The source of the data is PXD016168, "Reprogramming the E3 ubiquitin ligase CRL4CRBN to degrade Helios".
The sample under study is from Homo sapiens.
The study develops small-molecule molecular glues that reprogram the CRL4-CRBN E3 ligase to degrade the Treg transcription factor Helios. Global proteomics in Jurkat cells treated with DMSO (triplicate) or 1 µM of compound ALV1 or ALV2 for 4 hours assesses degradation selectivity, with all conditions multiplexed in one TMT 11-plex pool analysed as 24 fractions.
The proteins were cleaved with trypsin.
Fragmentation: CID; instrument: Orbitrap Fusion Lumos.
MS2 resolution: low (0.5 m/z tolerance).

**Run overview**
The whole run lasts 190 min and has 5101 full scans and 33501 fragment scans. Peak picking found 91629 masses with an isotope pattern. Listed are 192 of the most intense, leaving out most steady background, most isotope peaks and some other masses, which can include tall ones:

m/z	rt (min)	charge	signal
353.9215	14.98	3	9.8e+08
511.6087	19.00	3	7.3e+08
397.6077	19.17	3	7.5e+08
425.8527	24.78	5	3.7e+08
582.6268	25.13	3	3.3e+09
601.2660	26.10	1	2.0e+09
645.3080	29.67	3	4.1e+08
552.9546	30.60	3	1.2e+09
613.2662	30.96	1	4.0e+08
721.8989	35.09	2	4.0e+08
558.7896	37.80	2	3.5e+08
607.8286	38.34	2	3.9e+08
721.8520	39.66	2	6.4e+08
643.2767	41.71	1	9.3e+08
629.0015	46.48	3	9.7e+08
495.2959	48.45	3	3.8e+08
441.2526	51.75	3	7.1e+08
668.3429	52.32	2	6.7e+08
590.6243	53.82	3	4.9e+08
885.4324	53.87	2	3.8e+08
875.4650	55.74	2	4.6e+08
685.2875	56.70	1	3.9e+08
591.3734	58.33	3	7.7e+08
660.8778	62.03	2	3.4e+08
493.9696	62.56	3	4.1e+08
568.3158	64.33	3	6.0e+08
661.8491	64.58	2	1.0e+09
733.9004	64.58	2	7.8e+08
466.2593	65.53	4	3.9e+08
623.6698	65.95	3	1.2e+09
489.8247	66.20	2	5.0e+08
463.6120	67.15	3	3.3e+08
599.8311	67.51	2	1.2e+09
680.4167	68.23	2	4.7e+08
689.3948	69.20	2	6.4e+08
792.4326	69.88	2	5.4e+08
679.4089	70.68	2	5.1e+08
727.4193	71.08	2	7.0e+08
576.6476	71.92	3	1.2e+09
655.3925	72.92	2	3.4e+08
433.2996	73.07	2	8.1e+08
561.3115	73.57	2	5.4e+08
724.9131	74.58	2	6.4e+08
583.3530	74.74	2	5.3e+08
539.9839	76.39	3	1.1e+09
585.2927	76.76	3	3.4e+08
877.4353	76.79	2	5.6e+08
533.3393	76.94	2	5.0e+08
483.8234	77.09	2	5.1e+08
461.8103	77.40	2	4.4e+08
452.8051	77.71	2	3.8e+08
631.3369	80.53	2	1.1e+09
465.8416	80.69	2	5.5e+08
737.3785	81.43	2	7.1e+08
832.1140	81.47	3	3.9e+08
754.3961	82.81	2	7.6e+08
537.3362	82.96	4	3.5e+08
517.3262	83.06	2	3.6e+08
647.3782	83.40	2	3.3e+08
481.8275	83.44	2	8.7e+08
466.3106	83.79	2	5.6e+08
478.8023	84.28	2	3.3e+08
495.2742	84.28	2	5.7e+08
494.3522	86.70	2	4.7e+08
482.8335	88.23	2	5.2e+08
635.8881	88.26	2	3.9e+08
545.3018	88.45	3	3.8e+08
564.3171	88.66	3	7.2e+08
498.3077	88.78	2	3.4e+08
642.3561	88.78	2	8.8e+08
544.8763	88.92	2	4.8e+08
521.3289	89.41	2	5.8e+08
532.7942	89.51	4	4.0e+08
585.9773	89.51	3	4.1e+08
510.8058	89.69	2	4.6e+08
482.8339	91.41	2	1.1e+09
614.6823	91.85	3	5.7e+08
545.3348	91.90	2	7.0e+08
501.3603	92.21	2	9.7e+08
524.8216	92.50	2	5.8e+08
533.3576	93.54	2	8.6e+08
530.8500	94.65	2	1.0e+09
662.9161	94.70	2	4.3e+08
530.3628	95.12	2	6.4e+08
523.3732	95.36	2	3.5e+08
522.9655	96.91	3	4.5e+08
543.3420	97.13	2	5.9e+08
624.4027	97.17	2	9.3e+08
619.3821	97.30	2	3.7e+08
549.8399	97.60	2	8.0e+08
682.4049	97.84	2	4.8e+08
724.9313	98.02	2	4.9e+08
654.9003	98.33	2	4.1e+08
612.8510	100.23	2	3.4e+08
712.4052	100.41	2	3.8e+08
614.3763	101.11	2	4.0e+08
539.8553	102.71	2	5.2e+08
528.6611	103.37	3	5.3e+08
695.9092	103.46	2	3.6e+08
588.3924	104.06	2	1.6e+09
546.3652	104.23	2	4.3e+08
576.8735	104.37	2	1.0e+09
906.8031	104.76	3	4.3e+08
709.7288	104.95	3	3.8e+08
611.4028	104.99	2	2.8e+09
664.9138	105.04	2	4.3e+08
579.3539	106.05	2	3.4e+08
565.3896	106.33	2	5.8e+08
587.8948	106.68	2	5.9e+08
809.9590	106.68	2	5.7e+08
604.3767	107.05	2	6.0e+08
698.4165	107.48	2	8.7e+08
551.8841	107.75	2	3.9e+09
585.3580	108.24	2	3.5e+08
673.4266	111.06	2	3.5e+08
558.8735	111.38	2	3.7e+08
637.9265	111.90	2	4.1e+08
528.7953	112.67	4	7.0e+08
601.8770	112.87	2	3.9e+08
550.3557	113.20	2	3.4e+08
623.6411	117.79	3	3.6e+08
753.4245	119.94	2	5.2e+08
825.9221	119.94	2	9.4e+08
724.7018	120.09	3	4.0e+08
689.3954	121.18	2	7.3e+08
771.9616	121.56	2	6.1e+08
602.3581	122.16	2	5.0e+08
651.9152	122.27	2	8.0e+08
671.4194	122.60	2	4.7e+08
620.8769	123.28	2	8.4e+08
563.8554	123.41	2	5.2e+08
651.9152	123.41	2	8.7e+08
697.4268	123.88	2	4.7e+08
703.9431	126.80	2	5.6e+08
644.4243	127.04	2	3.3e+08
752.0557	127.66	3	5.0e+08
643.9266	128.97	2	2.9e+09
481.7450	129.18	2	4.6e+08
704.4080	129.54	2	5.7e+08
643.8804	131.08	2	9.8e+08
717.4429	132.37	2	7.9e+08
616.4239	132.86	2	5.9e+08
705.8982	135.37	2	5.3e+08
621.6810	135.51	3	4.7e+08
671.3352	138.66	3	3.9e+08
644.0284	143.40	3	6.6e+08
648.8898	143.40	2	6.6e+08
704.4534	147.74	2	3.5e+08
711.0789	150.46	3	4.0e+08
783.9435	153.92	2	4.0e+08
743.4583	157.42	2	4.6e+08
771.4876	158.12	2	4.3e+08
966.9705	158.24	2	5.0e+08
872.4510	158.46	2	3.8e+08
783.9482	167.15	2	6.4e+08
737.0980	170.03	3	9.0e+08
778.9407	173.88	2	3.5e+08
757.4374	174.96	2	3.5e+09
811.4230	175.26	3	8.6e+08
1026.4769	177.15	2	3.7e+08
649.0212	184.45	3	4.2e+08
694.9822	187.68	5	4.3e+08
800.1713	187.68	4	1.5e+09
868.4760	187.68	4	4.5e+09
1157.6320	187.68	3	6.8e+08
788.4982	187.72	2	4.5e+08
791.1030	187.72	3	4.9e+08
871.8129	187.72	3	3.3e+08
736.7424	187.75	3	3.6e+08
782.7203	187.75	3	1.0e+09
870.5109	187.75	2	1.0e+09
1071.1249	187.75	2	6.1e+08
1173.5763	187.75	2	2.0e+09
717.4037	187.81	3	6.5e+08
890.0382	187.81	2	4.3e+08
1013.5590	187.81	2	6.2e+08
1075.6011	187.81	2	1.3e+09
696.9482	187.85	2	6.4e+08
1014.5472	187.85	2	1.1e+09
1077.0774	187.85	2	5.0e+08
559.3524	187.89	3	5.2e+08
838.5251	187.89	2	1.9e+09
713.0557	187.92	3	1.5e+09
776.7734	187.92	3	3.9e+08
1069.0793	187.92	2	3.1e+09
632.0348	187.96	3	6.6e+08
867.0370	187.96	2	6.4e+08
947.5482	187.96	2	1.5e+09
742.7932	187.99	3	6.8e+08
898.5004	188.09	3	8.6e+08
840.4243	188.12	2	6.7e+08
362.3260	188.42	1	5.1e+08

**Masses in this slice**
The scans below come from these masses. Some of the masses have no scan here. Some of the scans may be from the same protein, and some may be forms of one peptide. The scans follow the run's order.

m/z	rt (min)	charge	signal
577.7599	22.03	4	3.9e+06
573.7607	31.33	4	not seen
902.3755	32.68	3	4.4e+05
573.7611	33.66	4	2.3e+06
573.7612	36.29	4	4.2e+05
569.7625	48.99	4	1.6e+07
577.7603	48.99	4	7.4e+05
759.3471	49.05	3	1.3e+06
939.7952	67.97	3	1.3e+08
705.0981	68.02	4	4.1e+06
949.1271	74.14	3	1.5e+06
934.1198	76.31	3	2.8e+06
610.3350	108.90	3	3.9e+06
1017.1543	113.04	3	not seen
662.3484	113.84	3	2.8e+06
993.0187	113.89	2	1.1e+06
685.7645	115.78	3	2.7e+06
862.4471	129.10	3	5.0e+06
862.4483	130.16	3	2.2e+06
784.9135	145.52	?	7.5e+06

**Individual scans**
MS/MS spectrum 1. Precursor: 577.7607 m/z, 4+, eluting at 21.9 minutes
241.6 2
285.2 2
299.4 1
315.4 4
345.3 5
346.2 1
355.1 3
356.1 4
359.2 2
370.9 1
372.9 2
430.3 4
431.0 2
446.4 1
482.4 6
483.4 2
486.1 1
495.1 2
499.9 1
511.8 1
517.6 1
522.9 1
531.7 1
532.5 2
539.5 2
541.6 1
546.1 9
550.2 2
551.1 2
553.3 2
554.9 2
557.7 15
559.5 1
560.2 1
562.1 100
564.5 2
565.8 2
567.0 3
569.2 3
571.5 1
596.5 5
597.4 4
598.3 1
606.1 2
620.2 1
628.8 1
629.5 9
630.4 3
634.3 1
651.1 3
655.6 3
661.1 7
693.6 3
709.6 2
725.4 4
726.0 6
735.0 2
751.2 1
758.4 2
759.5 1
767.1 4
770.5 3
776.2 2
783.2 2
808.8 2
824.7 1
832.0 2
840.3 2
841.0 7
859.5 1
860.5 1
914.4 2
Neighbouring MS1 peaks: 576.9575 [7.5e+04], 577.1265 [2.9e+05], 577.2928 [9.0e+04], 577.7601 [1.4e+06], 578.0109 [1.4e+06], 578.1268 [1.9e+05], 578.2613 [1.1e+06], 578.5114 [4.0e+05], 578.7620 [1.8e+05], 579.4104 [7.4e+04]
Match: [TMT6plex]-ETHM[Oxidation]M[Oxidation]GNEEETEFHGLR, 99%
Source protein: Ribosomal oxygenase 2 (RIOX2, Q8IUF8)
Ions assigned:
mz,ion
345.3,y3
359.2,b1
482.4,y4
483.4,y4 M+1
596.5,b8++
629.5,y5
630.4,y5 M+1
661.1,b9++
709.6,y12++
725.4,b10++
758.4,y6
759.5,y6 M+1

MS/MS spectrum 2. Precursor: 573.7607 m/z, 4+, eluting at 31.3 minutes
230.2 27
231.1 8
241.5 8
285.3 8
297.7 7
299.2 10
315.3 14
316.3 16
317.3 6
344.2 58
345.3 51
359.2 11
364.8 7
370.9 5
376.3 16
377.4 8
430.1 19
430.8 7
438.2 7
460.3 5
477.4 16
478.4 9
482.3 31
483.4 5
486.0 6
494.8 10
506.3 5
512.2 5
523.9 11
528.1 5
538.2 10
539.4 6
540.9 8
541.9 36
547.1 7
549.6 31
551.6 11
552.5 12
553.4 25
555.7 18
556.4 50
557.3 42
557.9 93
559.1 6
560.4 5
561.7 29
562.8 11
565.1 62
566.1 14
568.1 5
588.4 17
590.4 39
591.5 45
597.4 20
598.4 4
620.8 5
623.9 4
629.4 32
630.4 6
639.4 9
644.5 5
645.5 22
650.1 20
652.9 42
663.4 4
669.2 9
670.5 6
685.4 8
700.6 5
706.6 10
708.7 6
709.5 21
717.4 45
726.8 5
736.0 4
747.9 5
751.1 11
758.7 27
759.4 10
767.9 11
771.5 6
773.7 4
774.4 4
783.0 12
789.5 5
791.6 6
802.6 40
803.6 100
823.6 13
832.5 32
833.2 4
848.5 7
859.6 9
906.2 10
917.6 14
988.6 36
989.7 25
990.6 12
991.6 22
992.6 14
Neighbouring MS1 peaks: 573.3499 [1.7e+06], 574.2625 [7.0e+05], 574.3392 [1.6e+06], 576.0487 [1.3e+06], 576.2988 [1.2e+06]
Compared with scan 1, the neutral mass is about 16.00 Da lighter. Shared peaks include scan 1's y3, y4, y5 and y12++. Moved by the same mass, divided by the ion's charge: scan 1's b8++ to 588.4, b9++ to 652.9, b10++ to 717.4.
Match: [TMT6plex]-ETHMM[Oxidation]GNEEETEFHGLR, 85%; else [TMT6plex]-ETHM[Oxidation]MGNEEETEFHGLR, 15%
Source protein: Ribosomal oxygenase 2 (RIOX2, Q8IUF8)
Ions assigned, assuming the first:
mz,ion
299.2,b3++
315.3,y5++
345.3,y3
364.8,b4++
438.2,b5++
460.3,b2
482.3,y4
483.4,y4 M+1
494.8,y8++
523.9,b7++
588.4,b8++
597.4,b3
598.4,b3 M+1
623.9,y10++
629.4,y5
630.4,y5 M+1
652.9,b9++
709.5,y12++
717.4,b10++
767.9,b11++
783.0,y13++
823.6,b12-H2O++
832.5,b12++
848.5,y14++
859.6,y7
906.2,b13++
988.6,y8
989.7,y8 M+1

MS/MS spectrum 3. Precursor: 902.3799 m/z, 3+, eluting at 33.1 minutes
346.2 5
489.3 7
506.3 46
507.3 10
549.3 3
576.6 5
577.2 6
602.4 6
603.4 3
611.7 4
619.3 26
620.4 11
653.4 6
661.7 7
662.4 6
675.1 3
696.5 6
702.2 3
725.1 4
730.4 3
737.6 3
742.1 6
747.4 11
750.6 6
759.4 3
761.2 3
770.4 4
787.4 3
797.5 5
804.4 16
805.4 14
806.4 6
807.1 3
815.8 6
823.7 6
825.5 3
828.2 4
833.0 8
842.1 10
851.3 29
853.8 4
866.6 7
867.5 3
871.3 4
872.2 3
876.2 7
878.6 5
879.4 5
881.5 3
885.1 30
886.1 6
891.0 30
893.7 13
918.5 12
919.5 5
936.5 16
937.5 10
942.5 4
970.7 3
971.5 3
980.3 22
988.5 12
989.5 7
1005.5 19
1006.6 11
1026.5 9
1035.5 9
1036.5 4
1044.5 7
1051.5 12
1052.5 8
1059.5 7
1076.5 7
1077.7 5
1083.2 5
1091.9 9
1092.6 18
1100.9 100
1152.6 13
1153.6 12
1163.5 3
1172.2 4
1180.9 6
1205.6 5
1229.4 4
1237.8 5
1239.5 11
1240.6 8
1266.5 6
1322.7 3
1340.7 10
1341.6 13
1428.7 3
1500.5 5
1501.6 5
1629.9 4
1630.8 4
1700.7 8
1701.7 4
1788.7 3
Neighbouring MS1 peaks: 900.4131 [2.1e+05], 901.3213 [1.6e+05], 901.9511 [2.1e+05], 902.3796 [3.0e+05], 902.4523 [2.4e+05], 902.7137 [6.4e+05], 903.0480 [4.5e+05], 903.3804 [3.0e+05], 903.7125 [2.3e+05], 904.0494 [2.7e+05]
Match: [TMT6plex]-AC[Carbamidomethyl]DC[Carbamidomethyl]SLDTSTC[Carbamidomethyl]EASNGQIC[Carbamidomethyl]NGR, 99%
Source protein: Integrin beta-1 (ITGB1, P05556)
Ions assigned:
mz,ion
346.2,y3
489.3,y4-NH3
506.3,y4
507.3,y4 M+1
602.4,y5-NH3
619.3,y5
620.4,y5 M+1
730.4,y6-NH3
747.4,y6
787.4,y7-NH3
804.4,y7
842.1,b13-H2O++
851.3,b13++
885.1,y16++ or b14-H2O++
918.5,y8
919.5,y8 M+1
936.5,b6
937.5,b6 M+1
980.3,b16++
988.5,y9-NH3
989.5,y9-NH3 M+1
1005.5,y9
1006.6,y9 M+1
1051.5,b7
1052.5,b7 M+1
1059.5,y10-NH3
1076.5,y10
1077.7,y10 M+1
1100.9,b18++
1152.6,b8
1205.6,y11
1239.5,b9
1240.6,b9 M+1
1322.7,b10-H2O
1340.7,b10
1700.7,b13
1701.7,b13 M+1

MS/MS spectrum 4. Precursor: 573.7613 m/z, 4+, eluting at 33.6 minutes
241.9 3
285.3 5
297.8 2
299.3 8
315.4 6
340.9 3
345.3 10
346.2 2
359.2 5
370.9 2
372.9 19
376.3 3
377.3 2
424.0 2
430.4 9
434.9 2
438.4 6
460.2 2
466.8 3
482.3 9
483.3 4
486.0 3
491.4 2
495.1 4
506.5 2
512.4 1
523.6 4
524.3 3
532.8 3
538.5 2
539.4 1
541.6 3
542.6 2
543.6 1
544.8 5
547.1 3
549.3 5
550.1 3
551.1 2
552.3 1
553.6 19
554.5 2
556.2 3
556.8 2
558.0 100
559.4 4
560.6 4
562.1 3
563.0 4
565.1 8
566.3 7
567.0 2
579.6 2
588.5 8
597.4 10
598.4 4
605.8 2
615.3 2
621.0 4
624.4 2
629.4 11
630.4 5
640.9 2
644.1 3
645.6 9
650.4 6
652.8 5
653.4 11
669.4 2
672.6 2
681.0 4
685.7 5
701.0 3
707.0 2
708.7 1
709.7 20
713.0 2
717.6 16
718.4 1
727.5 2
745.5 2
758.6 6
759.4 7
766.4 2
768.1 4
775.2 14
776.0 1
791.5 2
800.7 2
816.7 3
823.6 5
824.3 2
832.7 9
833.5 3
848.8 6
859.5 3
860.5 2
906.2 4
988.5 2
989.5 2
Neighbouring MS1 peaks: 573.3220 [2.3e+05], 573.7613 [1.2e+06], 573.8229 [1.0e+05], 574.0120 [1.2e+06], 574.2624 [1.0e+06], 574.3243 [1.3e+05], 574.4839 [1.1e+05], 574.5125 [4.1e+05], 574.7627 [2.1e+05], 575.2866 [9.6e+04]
Same precursor as scan 2, but 2 min later. A modification may sit on another residue here, which would move the fragments between the two sites. The peaks in common include that scan's b10++, b12++, y3, y4, y5, y7, y8 and y12++.
Match: [TMT6plex]-ETHM[Oxidation]MGNEEETEFHGLR, 90%; else [TMT6plex]-ETHMM[Oxidation]GNEEETEFHGLR, 10%
Source protein: Ribosomal oxygenase 2 (RIOX2, Q8IUF8)
Ions assigned, assuming the first:
mz,ion
299.3,b3++
345.3,y3
359.2,b1
372.9,b4++
430.4,y7++
460.2,b2
482.3,y4
588.5,b8++
597.4,b3
598.4,b3 M+1
629.4,y5
630.4,y5 M+1
645.6,y16+++
681.0,y11++
709.7,y12++
717.6,b10++
775.2,y13++
832.7,b12++
859.5,y7
988.5,y8

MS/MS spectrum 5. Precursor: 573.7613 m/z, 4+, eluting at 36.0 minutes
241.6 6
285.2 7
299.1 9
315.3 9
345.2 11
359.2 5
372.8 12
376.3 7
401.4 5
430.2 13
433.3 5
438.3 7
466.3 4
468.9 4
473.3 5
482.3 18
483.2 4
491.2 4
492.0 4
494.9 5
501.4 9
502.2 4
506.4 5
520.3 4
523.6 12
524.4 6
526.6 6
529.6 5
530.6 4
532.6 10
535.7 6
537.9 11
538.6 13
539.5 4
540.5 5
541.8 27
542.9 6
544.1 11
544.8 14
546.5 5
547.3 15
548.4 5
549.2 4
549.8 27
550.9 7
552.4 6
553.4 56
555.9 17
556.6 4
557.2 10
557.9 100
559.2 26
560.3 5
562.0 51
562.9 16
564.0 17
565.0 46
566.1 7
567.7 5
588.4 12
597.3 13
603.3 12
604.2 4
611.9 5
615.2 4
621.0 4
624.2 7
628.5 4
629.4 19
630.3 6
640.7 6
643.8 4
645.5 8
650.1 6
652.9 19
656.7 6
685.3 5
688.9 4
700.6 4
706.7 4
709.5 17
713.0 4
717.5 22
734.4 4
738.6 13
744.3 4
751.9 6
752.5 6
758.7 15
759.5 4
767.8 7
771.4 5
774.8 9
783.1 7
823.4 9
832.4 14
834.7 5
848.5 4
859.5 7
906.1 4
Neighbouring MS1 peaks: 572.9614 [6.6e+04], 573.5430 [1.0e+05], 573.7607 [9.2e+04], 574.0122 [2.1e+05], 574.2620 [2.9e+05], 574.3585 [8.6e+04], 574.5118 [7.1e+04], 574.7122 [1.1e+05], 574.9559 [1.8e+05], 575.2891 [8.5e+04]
The same precursor as scan 4, but 2 min later. The peaks in common include scan 4's b12++, y3, y4, y5, y7, y7++, y12++ and y13++.
Match: [TMT6plex]-ETHM[Oxidation]MGNEEETEFHGLR, 98%
Source protein: Ribosomal oxygenase 2 (RIOX2, Q8IUF8)
Ions assigned:
mz,ion
299.1,b3++
315.3,y5++
345.2,y3
359.2,b1
372.8,b4++
430.2,y7++
482.3,y4
483.2,y4 M+1
559.2,y9++
588.4,b8++
597.3,b3
629.4,y5
630.3,y5 M+1
652.9,b9++
709.5,y12++
717.5,b10++
744.3,b4
774.8,y13++
823.4,b12-H2O++
832.4,b12++
859.5,y7

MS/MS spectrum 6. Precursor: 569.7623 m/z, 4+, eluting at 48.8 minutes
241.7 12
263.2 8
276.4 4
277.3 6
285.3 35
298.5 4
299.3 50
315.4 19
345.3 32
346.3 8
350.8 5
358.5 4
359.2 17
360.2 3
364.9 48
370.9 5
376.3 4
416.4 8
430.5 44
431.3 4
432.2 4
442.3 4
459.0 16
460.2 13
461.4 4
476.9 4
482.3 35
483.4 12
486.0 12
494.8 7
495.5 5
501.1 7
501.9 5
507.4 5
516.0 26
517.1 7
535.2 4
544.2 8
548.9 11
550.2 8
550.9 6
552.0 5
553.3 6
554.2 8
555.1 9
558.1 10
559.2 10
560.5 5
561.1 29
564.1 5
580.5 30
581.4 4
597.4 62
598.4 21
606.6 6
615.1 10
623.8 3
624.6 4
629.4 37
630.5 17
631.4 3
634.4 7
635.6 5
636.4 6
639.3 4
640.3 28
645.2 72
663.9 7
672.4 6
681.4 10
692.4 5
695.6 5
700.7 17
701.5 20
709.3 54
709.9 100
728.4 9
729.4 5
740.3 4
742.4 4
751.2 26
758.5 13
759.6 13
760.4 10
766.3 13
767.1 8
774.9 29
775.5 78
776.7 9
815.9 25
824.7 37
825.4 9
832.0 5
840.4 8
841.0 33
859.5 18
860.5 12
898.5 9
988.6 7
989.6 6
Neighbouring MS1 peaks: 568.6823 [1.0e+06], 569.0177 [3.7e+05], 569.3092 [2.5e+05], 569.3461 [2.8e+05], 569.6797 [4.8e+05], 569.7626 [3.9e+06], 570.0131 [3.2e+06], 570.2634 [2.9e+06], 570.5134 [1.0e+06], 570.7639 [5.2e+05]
Relative to scan 2, this peptide measures about 15.99 Da lighter. The peaks in common include scan 2's y3, y4, y5, y5++, y7, y8, y8++ and y10++. Moved by the same mass, divided by the ion's charge: scan 2's b7++ to 516.0, b8++ to 580.5, b9++ to 645.2, b12++ to 824.7, y13++ to 774.9.
Match: [TMT6plex]-ETHMMGNEEETEFHGLR, 99%
Source protein: Ribosomal oxygenase 2 (RIOX2, Q8IUF8)
Ions assigned:
mz,ion
241.7,y4++
299.3,b3++
315.4,y5++
345.3,y3
359.2,b1
360.2,b1 M+1
364.9,b4++
430.5,b5++ or y7++
442.3,b2-H2O
459.0,b6++
460.2,b2
461.4,b2 M+1
482.3,y4
483.4,y4 M+1
486.0,y8-H2O++
494.8,y8++
516.0,b7++
580.5,b8++
597.4,b3
598.4,b3 M+1
623.8,y10++
629.4,y5
630.5,y5 M+1
640.3,y16+++
645.2,b9++
709.3,y12++ or b10++
728.4,b4
729.4,b4 M+1
758.5,y6
774.9,y13++
824.7,b12++
840.4,y14++
859.5,y7
860.5,y7 M+1
988.6,y8

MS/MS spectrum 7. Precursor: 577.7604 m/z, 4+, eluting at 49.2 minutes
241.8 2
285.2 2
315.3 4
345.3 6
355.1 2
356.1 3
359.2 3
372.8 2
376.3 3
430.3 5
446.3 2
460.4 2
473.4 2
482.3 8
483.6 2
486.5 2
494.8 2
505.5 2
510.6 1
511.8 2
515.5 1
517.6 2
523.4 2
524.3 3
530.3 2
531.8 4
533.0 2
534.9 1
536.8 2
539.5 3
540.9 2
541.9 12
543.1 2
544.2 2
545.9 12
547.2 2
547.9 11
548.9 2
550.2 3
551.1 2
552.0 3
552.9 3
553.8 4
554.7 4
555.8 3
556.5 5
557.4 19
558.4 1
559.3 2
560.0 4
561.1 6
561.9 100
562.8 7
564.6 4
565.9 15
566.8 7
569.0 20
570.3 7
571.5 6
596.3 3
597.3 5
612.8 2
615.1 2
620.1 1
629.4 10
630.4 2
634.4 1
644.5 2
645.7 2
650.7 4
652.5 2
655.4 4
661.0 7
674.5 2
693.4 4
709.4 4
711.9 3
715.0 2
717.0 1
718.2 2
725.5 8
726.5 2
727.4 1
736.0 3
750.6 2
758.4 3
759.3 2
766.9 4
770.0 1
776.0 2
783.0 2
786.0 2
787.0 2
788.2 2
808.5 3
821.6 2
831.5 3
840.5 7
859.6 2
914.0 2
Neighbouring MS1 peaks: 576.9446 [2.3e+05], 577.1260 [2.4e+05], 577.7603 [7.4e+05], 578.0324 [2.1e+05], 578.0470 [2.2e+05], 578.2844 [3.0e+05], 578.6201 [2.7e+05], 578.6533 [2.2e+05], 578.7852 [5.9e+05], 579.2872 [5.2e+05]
The same precursor as scan 1, but 27 min later. The peaks in common include that scan's b1, b10++, y3, y4, y5 and y6.
Match: [TMT6plex]-ETHM[Oxidation]M[Oxidation]GNEEETEFHGLR, 99%
Source protein: Ribosomal oxygenase 2 (RIOX2, Q8IUF8)
Ions assigned:
mz,ion
345.3,y3
359.2,b1
482.3,y4
597.3,b3
629.4,y5
630.4,y5 M+1
725.5,b10++
758.4,y6
759.3,y6 M+1

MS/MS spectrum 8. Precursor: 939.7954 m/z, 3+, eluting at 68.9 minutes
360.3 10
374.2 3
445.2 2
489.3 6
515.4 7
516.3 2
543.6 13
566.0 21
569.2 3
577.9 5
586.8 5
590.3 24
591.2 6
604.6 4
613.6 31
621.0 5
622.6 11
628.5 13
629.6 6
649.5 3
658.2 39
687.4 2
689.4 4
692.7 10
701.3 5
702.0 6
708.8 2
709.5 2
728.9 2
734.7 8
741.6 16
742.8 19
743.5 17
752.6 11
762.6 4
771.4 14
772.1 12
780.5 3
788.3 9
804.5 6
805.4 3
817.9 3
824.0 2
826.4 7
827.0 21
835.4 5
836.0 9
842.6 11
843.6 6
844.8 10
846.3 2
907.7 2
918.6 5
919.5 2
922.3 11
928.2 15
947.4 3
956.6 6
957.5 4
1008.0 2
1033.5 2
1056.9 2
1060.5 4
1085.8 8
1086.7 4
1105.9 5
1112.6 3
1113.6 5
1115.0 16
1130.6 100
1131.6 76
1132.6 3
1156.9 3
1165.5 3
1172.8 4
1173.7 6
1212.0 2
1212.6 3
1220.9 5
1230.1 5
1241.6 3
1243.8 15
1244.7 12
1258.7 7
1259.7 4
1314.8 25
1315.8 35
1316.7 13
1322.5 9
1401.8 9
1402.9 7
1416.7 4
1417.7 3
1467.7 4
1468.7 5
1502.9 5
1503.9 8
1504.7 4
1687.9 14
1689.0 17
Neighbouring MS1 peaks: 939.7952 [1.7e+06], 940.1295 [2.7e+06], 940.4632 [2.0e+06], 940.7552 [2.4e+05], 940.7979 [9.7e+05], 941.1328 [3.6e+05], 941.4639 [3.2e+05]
Match: [TMT6plex]-EGVILTNESAASTGQPDNDVTEGQR, 99%
Source protein: RNA cytosine C(5)-methyltransferase NSUN2 (NSUN2, Q08J23)
Ions assigned:
mz,ion
360.3,y3
489.3,y4
515.4,b3
516.3,b3 M+1
543.6,b8++
566.0,y10++
590.3,y5
591.2,y5 M+1
622.6,b10++
628.5,b4
629.6,b4 M+1
658.2,y12++ or b11++
689.4,y6
692.7,b12-H2O++
708.8,y13++
741.6,b5
752.6,y14++
771.4,b14-H2O++
780.5,b14++
788.3,y15++
804.5,y7
805.4,y7 M+1
842.6,b6
843.6,b6 M+1
844.8,b15++
918.6,y8
919.5,y8 M+1
956.6,b7
957.5,b7 M+1
1033.5,y9
1085.8,b8
1086.7,b8 M+1
1112.6,y10-H2O
1115.0,b20++
1130.6,y10
1131.6,y10 M+1
1172.8,b9
1241.6,y11-NH3
1243.8,b10
1244.7,b10 M+1
1258.7,y11
1259.7,y11 M+1
1314.8,b11
1315.8,y12
1316.7,y12 M+1
1322.5,b24++
1401.8,b12
1402.9,b12 M+1
1416.7,y13
1417.7,y13 M+1
1502.9,b13
1687.9,b15
1689.0,b15 M+1

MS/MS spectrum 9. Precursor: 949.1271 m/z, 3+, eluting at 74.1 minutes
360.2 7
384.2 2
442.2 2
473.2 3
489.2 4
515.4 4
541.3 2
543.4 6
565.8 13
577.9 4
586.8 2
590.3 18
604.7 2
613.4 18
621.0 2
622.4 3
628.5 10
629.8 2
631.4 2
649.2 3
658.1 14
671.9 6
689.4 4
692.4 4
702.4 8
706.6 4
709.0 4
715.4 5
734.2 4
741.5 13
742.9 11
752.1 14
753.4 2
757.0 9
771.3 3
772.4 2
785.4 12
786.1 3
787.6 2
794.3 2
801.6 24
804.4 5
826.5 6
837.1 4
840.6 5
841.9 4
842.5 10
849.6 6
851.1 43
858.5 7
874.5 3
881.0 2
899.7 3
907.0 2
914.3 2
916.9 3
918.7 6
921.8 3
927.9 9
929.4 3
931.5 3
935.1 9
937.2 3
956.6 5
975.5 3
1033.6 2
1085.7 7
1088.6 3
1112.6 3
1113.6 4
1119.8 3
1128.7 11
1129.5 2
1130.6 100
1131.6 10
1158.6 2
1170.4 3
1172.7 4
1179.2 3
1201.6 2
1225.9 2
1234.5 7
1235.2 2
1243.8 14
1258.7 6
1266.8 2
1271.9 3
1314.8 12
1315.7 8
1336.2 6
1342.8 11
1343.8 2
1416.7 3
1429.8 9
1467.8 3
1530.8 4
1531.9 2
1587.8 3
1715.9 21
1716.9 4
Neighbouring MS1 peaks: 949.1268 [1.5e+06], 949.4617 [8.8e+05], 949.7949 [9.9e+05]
Compared with scan 8, this peptide measures about 28.00 Da heavier. Recurring here: scan 8's y6, y7, y9, y10, y10++, y11, y13 and y13++. Shifted by that mass, divided by the ion's charge: scan 8's b12 to 1429.8, b13 to 1530.8, b15 to 1715.9, b15++ to 858.5, b20++ to 1128.7.
Match: [TMT6plex]-EGVILTNESAAS[Formyl]TGQPDNDVTEGQR, 85%
Source protein: RNA cytosine C(5)-methyltransferase NSUN2 (NSUN2, Q08J23)
Ions assigned:
mz,ion
360.2,y3
489.2,y4
515.4,b3
565.8,y10++
590.3,y5
628.5,b4
658.1,b11++ or y12++
689.4,y6
709.0,y13++
715.4,b12++
741.5,b5
757.0,b13-H2O++
785.4,b14-H2O++
804.4,y7
842.5,b6
858.5,b15++
907.0,b16++
956.6,b7
1033.6,y9
1085.7,b8
1112.6,y10-H2O
1113.6,y10-NH3
1128.7,b20++
1130.6,y10
1131.6,y10 M+1
1172.7,b9
1179.2,b21++
1243.8,b10 or b22++
1258.7,y11
1314.8,b11
1336.2,b24++
1416.7,y13
1429.8,b12
1530.8,b13
1587.8,b14
1715.9,b15
1716.9,b15 M+1

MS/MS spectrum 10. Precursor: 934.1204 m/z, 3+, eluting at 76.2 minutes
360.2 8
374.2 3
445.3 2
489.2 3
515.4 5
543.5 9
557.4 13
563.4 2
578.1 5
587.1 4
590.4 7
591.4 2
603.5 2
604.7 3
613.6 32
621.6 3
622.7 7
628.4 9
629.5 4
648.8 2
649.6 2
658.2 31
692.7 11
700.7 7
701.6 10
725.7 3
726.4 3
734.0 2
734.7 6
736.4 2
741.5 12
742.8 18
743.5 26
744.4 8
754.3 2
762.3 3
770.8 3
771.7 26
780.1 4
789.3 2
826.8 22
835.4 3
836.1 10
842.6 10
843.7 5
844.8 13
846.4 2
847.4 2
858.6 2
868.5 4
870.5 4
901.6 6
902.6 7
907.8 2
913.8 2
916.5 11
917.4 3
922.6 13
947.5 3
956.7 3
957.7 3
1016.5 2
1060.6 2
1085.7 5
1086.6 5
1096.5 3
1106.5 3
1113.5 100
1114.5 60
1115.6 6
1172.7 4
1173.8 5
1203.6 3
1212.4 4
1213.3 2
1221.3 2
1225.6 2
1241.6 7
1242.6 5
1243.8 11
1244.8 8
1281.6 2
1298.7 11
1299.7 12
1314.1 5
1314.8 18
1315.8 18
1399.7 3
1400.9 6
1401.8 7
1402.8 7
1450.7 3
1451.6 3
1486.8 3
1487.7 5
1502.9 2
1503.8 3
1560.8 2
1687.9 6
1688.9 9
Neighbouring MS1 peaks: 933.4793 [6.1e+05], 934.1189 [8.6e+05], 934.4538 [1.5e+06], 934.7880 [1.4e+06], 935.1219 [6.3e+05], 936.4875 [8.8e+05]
Relative to scan 8, the neutral mass is about 17.02 Da lighter. Recurring here: that scan's b10, b11, b12, b13, b15, b15++, y3 and y5. Moved by the same mass, divided by the ion's charge: that scan's y9 to 1016.5, y10 to 1113.5, y10++ to 557.4, y11 to 1241.6, y12 to 1298.7.
Match: [TMT6plex]-EGVILTNESAASTGQPDN[Ammonia-loss]DVTEGQR, 65%
Source protein: RNA cytosine C(5)-methyltransferase NSUN2 (NSUN2, Q08J23), if the peptide is right
Ions assigned:
mz,ion
360.2,y3
515.4,b3
543.5,b8++
557.4,y10++
590.4,y5
591.4,y5 M+1
613.6,b10-H2O++
628.4,b4
629.5,b4 M+1
658.2,b11++
692.7,b12-H2O++
701.6,b12++
741.5,b5
742.8,b13-H2O++
771.7,b14-H2O++
842.6,b6
843.7,b6 M+1
844.8,b15++
956.7,b7
1016.5,y9
1085.7,b8
1096.5,y10-NH3
1113.5,y10
1114.5,y10 M+1
1172.7,b9
1241.6,y11
1242.6,y11 M+1
1243.8,b10
1244.8,b10 M+1
1281.6,y12-NH3
1298.7,y12
1314.8,b11
1315.8,b11 M+1
1399.7,y13
1401.8,b12
1402.8,b12 M+1
1486.8,y14
1502.9,b13
1687.9,b15

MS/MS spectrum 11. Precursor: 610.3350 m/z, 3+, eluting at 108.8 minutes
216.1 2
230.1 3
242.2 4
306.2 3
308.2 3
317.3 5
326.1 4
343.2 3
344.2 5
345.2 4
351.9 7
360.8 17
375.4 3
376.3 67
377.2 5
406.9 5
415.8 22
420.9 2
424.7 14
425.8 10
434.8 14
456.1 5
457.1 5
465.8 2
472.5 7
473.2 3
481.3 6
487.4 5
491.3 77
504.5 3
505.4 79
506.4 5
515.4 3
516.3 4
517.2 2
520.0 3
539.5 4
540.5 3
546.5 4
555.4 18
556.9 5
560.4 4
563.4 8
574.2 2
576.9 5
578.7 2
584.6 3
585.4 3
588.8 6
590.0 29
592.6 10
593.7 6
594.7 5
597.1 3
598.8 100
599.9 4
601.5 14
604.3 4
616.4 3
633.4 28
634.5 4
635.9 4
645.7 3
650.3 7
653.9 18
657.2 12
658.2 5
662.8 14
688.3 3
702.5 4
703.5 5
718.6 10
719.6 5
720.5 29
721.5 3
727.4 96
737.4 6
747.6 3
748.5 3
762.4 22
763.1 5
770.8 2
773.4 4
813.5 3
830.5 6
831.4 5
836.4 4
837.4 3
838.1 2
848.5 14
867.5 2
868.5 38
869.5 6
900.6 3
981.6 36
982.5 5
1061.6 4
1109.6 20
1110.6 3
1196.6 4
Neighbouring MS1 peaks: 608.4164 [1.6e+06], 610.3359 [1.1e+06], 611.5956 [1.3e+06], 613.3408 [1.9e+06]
Match: [TMT6plex]-YGISSMIQSQEK[TMT6plex], 99%
Source protein: Aspartate--tRNA ligase, cytoplasmic (DARS1, P14868)
Ions assigned:
mz,ion
360.8,y4++
376.3,y1
377.2,y1 M+1
424.7,y5++
434.8,b6++
481.3,y6++
487.4,y2-H2O
491.3,b7++
505.4,y2
506.4,y2 M+1
555.4,b8++
563.4,b3
590.0,b9-H2O++
598.8,b9++
616.4,y3-NH3
633.4,y3
634.5,y3 M+1
653.9,b10-H2O++
662.8,b10++
702.5,y4-H2O
718.6,b11-H2O++
720.5,y4
721.5,y4 M+1
727.4,b11++
737.4,b5
830.5,y5-H2O
848.5,y5
868.5,b6
869.5,b6 M+1
981.6,b7
982.5,b7 M+1
1109.6,b8
1110.6,b8 M+1
1196.6,b9

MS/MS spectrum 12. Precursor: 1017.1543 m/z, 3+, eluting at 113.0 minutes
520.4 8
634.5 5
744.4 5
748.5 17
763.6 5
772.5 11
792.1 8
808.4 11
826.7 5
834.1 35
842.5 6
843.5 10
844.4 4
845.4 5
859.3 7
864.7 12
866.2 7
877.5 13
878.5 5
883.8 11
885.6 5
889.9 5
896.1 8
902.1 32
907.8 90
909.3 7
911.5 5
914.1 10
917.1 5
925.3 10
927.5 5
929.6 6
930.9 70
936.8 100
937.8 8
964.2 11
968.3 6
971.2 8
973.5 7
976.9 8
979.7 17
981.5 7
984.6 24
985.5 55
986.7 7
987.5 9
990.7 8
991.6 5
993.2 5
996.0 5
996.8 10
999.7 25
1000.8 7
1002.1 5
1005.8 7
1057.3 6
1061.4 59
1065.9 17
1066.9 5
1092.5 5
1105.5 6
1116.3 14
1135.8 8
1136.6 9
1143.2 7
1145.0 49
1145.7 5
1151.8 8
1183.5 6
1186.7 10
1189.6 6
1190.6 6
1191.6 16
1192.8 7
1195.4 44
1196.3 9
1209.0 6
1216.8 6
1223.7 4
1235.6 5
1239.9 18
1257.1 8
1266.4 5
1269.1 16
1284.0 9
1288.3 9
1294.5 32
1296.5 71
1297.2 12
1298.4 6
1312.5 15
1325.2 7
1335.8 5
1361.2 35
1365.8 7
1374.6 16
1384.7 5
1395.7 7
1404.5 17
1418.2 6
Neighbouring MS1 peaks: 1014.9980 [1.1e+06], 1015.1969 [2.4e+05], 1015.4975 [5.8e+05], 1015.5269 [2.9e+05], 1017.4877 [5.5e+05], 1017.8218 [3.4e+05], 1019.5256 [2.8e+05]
Match: LESPSFTGTGDTEIAHATEDLENNGSK[TMT6plex], 99%
Source protein: RNA cytosine C(5)-methyltransferase NSUN2 (NSUN2, Q08J23)
Ions assigned:
mz,ion
520.4,y3
634.5,y4
748.5,y5
772.5,y12++
864.7,y14++
877.5,y6
878.5,y6 M+1
907.8,y24+++
936.8,y25+++
964.2,b19-H2O++
979.7,y16++ or y26+++
990.7,y7
991.6,y7 M+1
1065.9,y18++
1092.5,b11
1105.5,y8
1116.3,y19++
1145.0,y20++
1195.4,y21++
1269.1,y22++
1294.5,b25++
1312.5,y23++
1335.8,y10
1404.5,y25++

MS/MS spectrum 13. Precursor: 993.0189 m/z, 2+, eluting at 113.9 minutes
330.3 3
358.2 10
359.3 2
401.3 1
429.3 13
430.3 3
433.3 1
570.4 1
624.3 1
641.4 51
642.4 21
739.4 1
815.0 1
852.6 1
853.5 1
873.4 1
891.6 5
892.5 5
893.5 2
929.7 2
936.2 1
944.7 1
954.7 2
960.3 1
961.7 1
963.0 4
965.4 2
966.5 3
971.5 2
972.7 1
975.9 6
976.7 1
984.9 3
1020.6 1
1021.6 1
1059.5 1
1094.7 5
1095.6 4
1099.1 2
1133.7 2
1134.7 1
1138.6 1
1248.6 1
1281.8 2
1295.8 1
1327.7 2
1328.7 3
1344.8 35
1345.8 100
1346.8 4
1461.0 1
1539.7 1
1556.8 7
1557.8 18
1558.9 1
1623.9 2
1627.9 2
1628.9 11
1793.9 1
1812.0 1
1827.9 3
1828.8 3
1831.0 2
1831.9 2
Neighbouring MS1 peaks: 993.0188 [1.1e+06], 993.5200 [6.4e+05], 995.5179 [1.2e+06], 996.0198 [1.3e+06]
Match: [TMT6plex]-QAPDPNLEWTQISTR, 99%
Source protein: Mediator of RNA polymerase II transcription subunit 12-like protein (MED12L, Q86YW9)
Ions assigned:
mz,ion
330.3,a1
358.2,b1
359.3,b1 M+1
429.3,b2
430.3,b2 M+1
641.4,b4
642.4,b4 M+1
891.6,y7
1094.7,b8
1095.6,b8 M+1
1344.8,y11
1556.8,y13
1627.9,y14

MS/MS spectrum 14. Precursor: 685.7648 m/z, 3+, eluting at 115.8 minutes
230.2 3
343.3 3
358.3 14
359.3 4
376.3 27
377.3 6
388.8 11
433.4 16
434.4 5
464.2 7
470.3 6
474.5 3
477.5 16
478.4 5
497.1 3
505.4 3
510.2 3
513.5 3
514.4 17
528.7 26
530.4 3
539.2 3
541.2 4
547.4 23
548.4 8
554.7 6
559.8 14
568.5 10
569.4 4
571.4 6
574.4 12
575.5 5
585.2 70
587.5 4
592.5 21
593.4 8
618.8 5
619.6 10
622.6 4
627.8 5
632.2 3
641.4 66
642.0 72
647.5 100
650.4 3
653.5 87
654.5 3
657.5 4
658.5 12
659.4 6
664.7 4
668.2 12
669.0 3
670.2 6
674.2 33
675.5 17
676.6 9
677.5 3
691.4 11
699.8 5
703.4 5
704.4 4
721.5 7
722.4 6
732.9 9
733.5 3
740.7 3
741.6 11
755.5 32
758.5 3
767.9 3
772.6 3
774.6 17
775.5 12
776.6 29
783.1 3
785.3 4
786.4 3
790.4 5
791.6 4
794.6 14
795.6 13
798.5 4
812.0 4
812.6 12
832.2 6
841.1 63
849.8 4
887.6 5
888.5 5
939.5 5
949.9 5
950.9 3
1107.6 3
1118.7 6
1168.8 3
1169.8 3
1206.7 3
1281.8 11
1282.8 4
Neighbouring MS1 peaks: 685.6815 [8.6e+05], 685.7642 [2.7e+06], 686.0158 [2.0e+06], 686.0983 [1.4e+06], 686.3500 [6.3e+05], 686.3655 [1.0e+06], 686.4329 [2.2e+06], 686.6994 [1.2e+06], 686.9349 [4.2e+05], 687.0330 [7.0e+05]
Match: [TMT6plex]-K[TMT6plex]PIEEIIVQNGK[TMT6plex], 99%
Source protein: Rab GDP dissociation inhibitor beta (GDI2, P50395)
Ions assigned:
mz,ion
358.3,y1-H2O
359.3,y1-H2O M+1
376.3,y1
377.3,y1 M+1
433.4,y2
434.4,y2 M+1
528.7,b5++
530.4,y3-NH3
547.4,y3
548.4,y3 M+1
585.2,b6++
587.5,b1
641.4,b7++
657.5,y4-H2O
658.5,y4-NH3
659.4,y4-NH3 M+1
675.5,y4
676.6,y4 M+1
691.4,b8++
755.5,b9++
774.6,y5
887.6,y6
1168.8,b6
1281.8,b7
1282.8,b7 M+1

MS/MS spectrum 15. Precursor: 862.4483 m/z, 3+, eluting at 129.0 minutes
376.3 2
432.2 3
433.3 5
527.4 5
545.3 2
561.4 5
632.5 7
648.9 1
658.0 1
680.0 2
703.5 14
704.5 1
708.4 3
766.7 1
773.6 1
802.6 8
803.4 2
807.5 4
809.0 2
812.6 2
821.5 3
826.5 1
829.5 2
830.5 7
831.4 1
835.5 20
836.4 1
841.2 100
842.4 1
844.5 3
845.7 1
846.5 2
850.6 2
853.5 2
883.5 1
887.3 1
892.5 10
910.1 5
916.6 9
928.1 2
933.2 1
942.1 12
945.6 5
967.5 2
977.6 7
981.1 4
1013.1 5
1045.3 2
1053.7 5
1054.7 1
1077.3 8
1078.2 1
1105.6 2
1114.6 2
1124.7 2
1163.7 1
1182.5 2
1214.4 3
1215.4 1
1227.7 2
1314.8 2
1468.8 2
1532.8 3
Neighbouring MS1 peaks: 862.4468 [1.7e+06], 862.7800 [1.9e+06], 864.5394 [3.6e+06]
Match: [TMT6plex]-SDIYVC[Carbamidomethyl]M[Oxidation]ISFAHNVAAQGK[TMT6plex], 98%
Source protein: Rab GDP dissociation inhibitor beta (GDI2, P50395)
Ions assigned:
mz,ion
432.2,b2
433.3,y2
561.4,y3
632.5,y4
703.5,y5
704.5,y5 M+1
708.4,b4
802.6,y6
803.4,y6 M+1
807.5,b5
835.5,b12++
892.5,b13++
916.6,y7
942.1,b14++
977.6,b15++
1013.1,b16++
1053.7,y8
1054.7,y8 M+1
1077.3,b17++
1124.7,y9
1532.8,b11

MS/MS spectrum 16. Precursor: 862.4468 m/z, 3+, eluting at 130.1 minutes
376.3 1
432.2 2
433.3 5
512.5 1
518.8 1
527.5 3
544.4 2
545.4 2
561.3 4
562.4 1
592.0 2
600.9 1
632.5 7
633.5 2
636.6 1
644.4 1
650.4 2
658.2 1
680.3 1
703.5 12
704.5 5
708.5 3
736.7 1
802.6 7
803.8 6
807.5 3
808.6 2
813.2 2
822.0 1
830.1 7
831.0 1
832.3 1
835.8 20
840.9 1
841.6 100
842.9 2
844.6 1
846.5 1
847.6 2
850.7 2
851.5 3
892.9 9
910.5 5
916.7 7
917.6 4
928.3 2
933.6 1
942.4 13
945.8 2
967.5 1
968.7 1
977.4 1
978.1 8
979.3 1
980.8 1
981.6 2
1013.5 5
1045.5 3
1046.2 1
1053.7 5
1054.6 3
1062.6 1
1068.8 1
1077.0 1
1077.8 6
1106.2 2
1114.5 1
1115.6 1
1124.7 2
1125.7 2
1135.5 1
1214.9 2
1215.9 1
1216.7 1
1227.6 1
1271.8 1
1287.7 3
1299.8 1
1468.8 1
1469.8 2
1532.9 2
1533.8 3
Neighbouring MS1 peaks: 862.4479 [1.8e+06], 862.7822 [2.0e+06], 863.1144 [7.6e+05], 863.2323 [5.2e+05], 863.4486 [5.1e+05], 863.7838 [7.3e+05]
Same precursor as scan 15. Recurring here: that scan's b14++, y2, y3, y4, y5, y6, y7 and y8.
Match: [TMT6plex]-SDIYVC[Carbamidomethyl]M[Oxidation]ISFAHNVAAQGK[TMT6plex], 95%
Source protein: Rab GDP dissociation inhibitor beta (GDI2, P50395)
Ions assigned:
mz,ion
432.2,b2
433.3,y2
544.4,y3-NH3
561.3,y3
562.4,y3 M+1
632.5,y4
633.5,y4 M+1
703.5,y5
704.5,y5 M+1
708.5,b4
802.6,y6
807.5,b5
808.6,b5 M+1
835.8,b12++
892.9,b13++
916.7,y7
917.6,y7 M+1
942.4,b14++
1053.7,y8
1054.6,y8 M+1
1077.8,y17++
1532.9,b11

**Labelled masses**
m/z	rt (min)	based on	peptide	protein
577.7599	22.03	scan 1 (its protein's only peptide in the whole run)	[TMT6plex]-ETHM[Oxidation]M[Oxidation]GNEEETEFHGLR	RIOX2 (rests on one peptide)
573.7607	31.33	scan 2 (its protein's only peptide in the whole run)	[TMT6plex]-ETHMM[Oxidation]GNEEETEFHGLR (site uncertain)	RIOX2 (rests on one peptide)
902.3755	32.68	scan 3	[TMT6plex]-AC[Carbamidomethyl]DC[Carbamidomethyl]SLDTSTC[Carbamidomethyl]EASNGQIC[Carbamidomethyl]NGR	ITGB1
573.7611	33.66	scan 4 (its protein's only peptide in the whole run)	[TMT6plex]-ETHM[Oxidation]MGNEEETEFHGLR (site uncertain)	RIOX2 (rests on one peptide)
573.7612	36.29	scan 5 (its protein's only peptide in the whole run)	[TMT6plex]-ETHM[Oxidation]MGNEEETEFHGLR	RIOX2 (rests on one peptide)
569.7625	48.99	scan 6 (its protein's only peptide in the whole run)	[TMT6plex]-ETHMMGNEEETEFHGLR	RIOX2 (rests on one peptide)
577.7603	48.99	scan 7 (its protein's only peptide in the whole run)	[TMT6plex]-ETHM[Oxidation]M[Oxidation]GNEEETEFHGLR	RIOX2 (rests on one peptide)
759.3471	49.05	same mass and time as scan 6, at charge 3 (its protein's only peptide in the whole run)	[TMT6plex]-ETHMMGNEEETEFHGLR	RIOX2 (rests on one peptide)
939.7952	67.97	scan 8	[TMT6plex]-EGVILTNESAASTGQPDNDVTEGQR	NSUN2
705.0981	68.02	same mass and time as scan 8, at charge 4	[TMT6plex]-EGVILTNESAASTGQPDNDVTEGQR	NSUN2
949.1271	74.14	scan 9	[TMT6plex]-EGVILTNESAAS[Formyl]TGQPDNDVTEGQR	NSUN2
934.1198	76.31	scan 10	[TMT6plex]-EGVILTNESAASTGQPDN[Ammonia-loss]DVTEGQR (uncertain)	NSUN2, if the peptide is right
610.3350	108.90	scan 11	[TMT6plex]-YGISSMIQSQEK[TMT6plex]	DARS1
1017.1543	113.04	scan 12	LESPSFTGTGDTEIAHATEDLENNGSK[TMT6plex]	NSUN2
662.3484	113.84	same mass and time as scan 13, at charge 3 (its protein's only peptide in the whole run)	[TMT6plex]-QAPDPNLEWTQISTR	MED12L (rests on one peptide)
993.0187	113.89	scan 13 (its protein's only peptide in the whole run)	[TMT6plex]-QAPDPNLEWTQISTR	MED12L (rests on one peptide)
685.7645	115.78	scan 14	[TMT6plex]-K[TMT6plex]PIEEIIVQNGK[TMT6plex]	GDI2
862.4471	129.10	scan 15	[TMT6plex]-SDIYVC[Carbamidomethyl]M[Oxidation]ISFAHNVAAQGK[TMT6plex]	GDI2
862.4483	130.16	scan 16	[TMT6plex]-SDIYVC[Carbamidomethyl]M[Oxidation]ISFAHNVAAQGK[TMT6plex]	GDI2
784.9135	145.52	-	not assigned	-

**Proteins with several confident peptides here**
- Scans 8, 9 and 12: 2 peptides of RNA cytosine C(5)-methyltransferase NSUN2 (NSUN2, Q08J23). These scans cover residues 471-497 and 713-737 of its 767 residues. Scan 10 may belong here too.
- Scans 14, 15 and 16: 2 peptides of Rab GDP dissociation inhibitor beta (GDI2, P50395). These scans cover residues 253-264 and 330-348 of its 445 residues.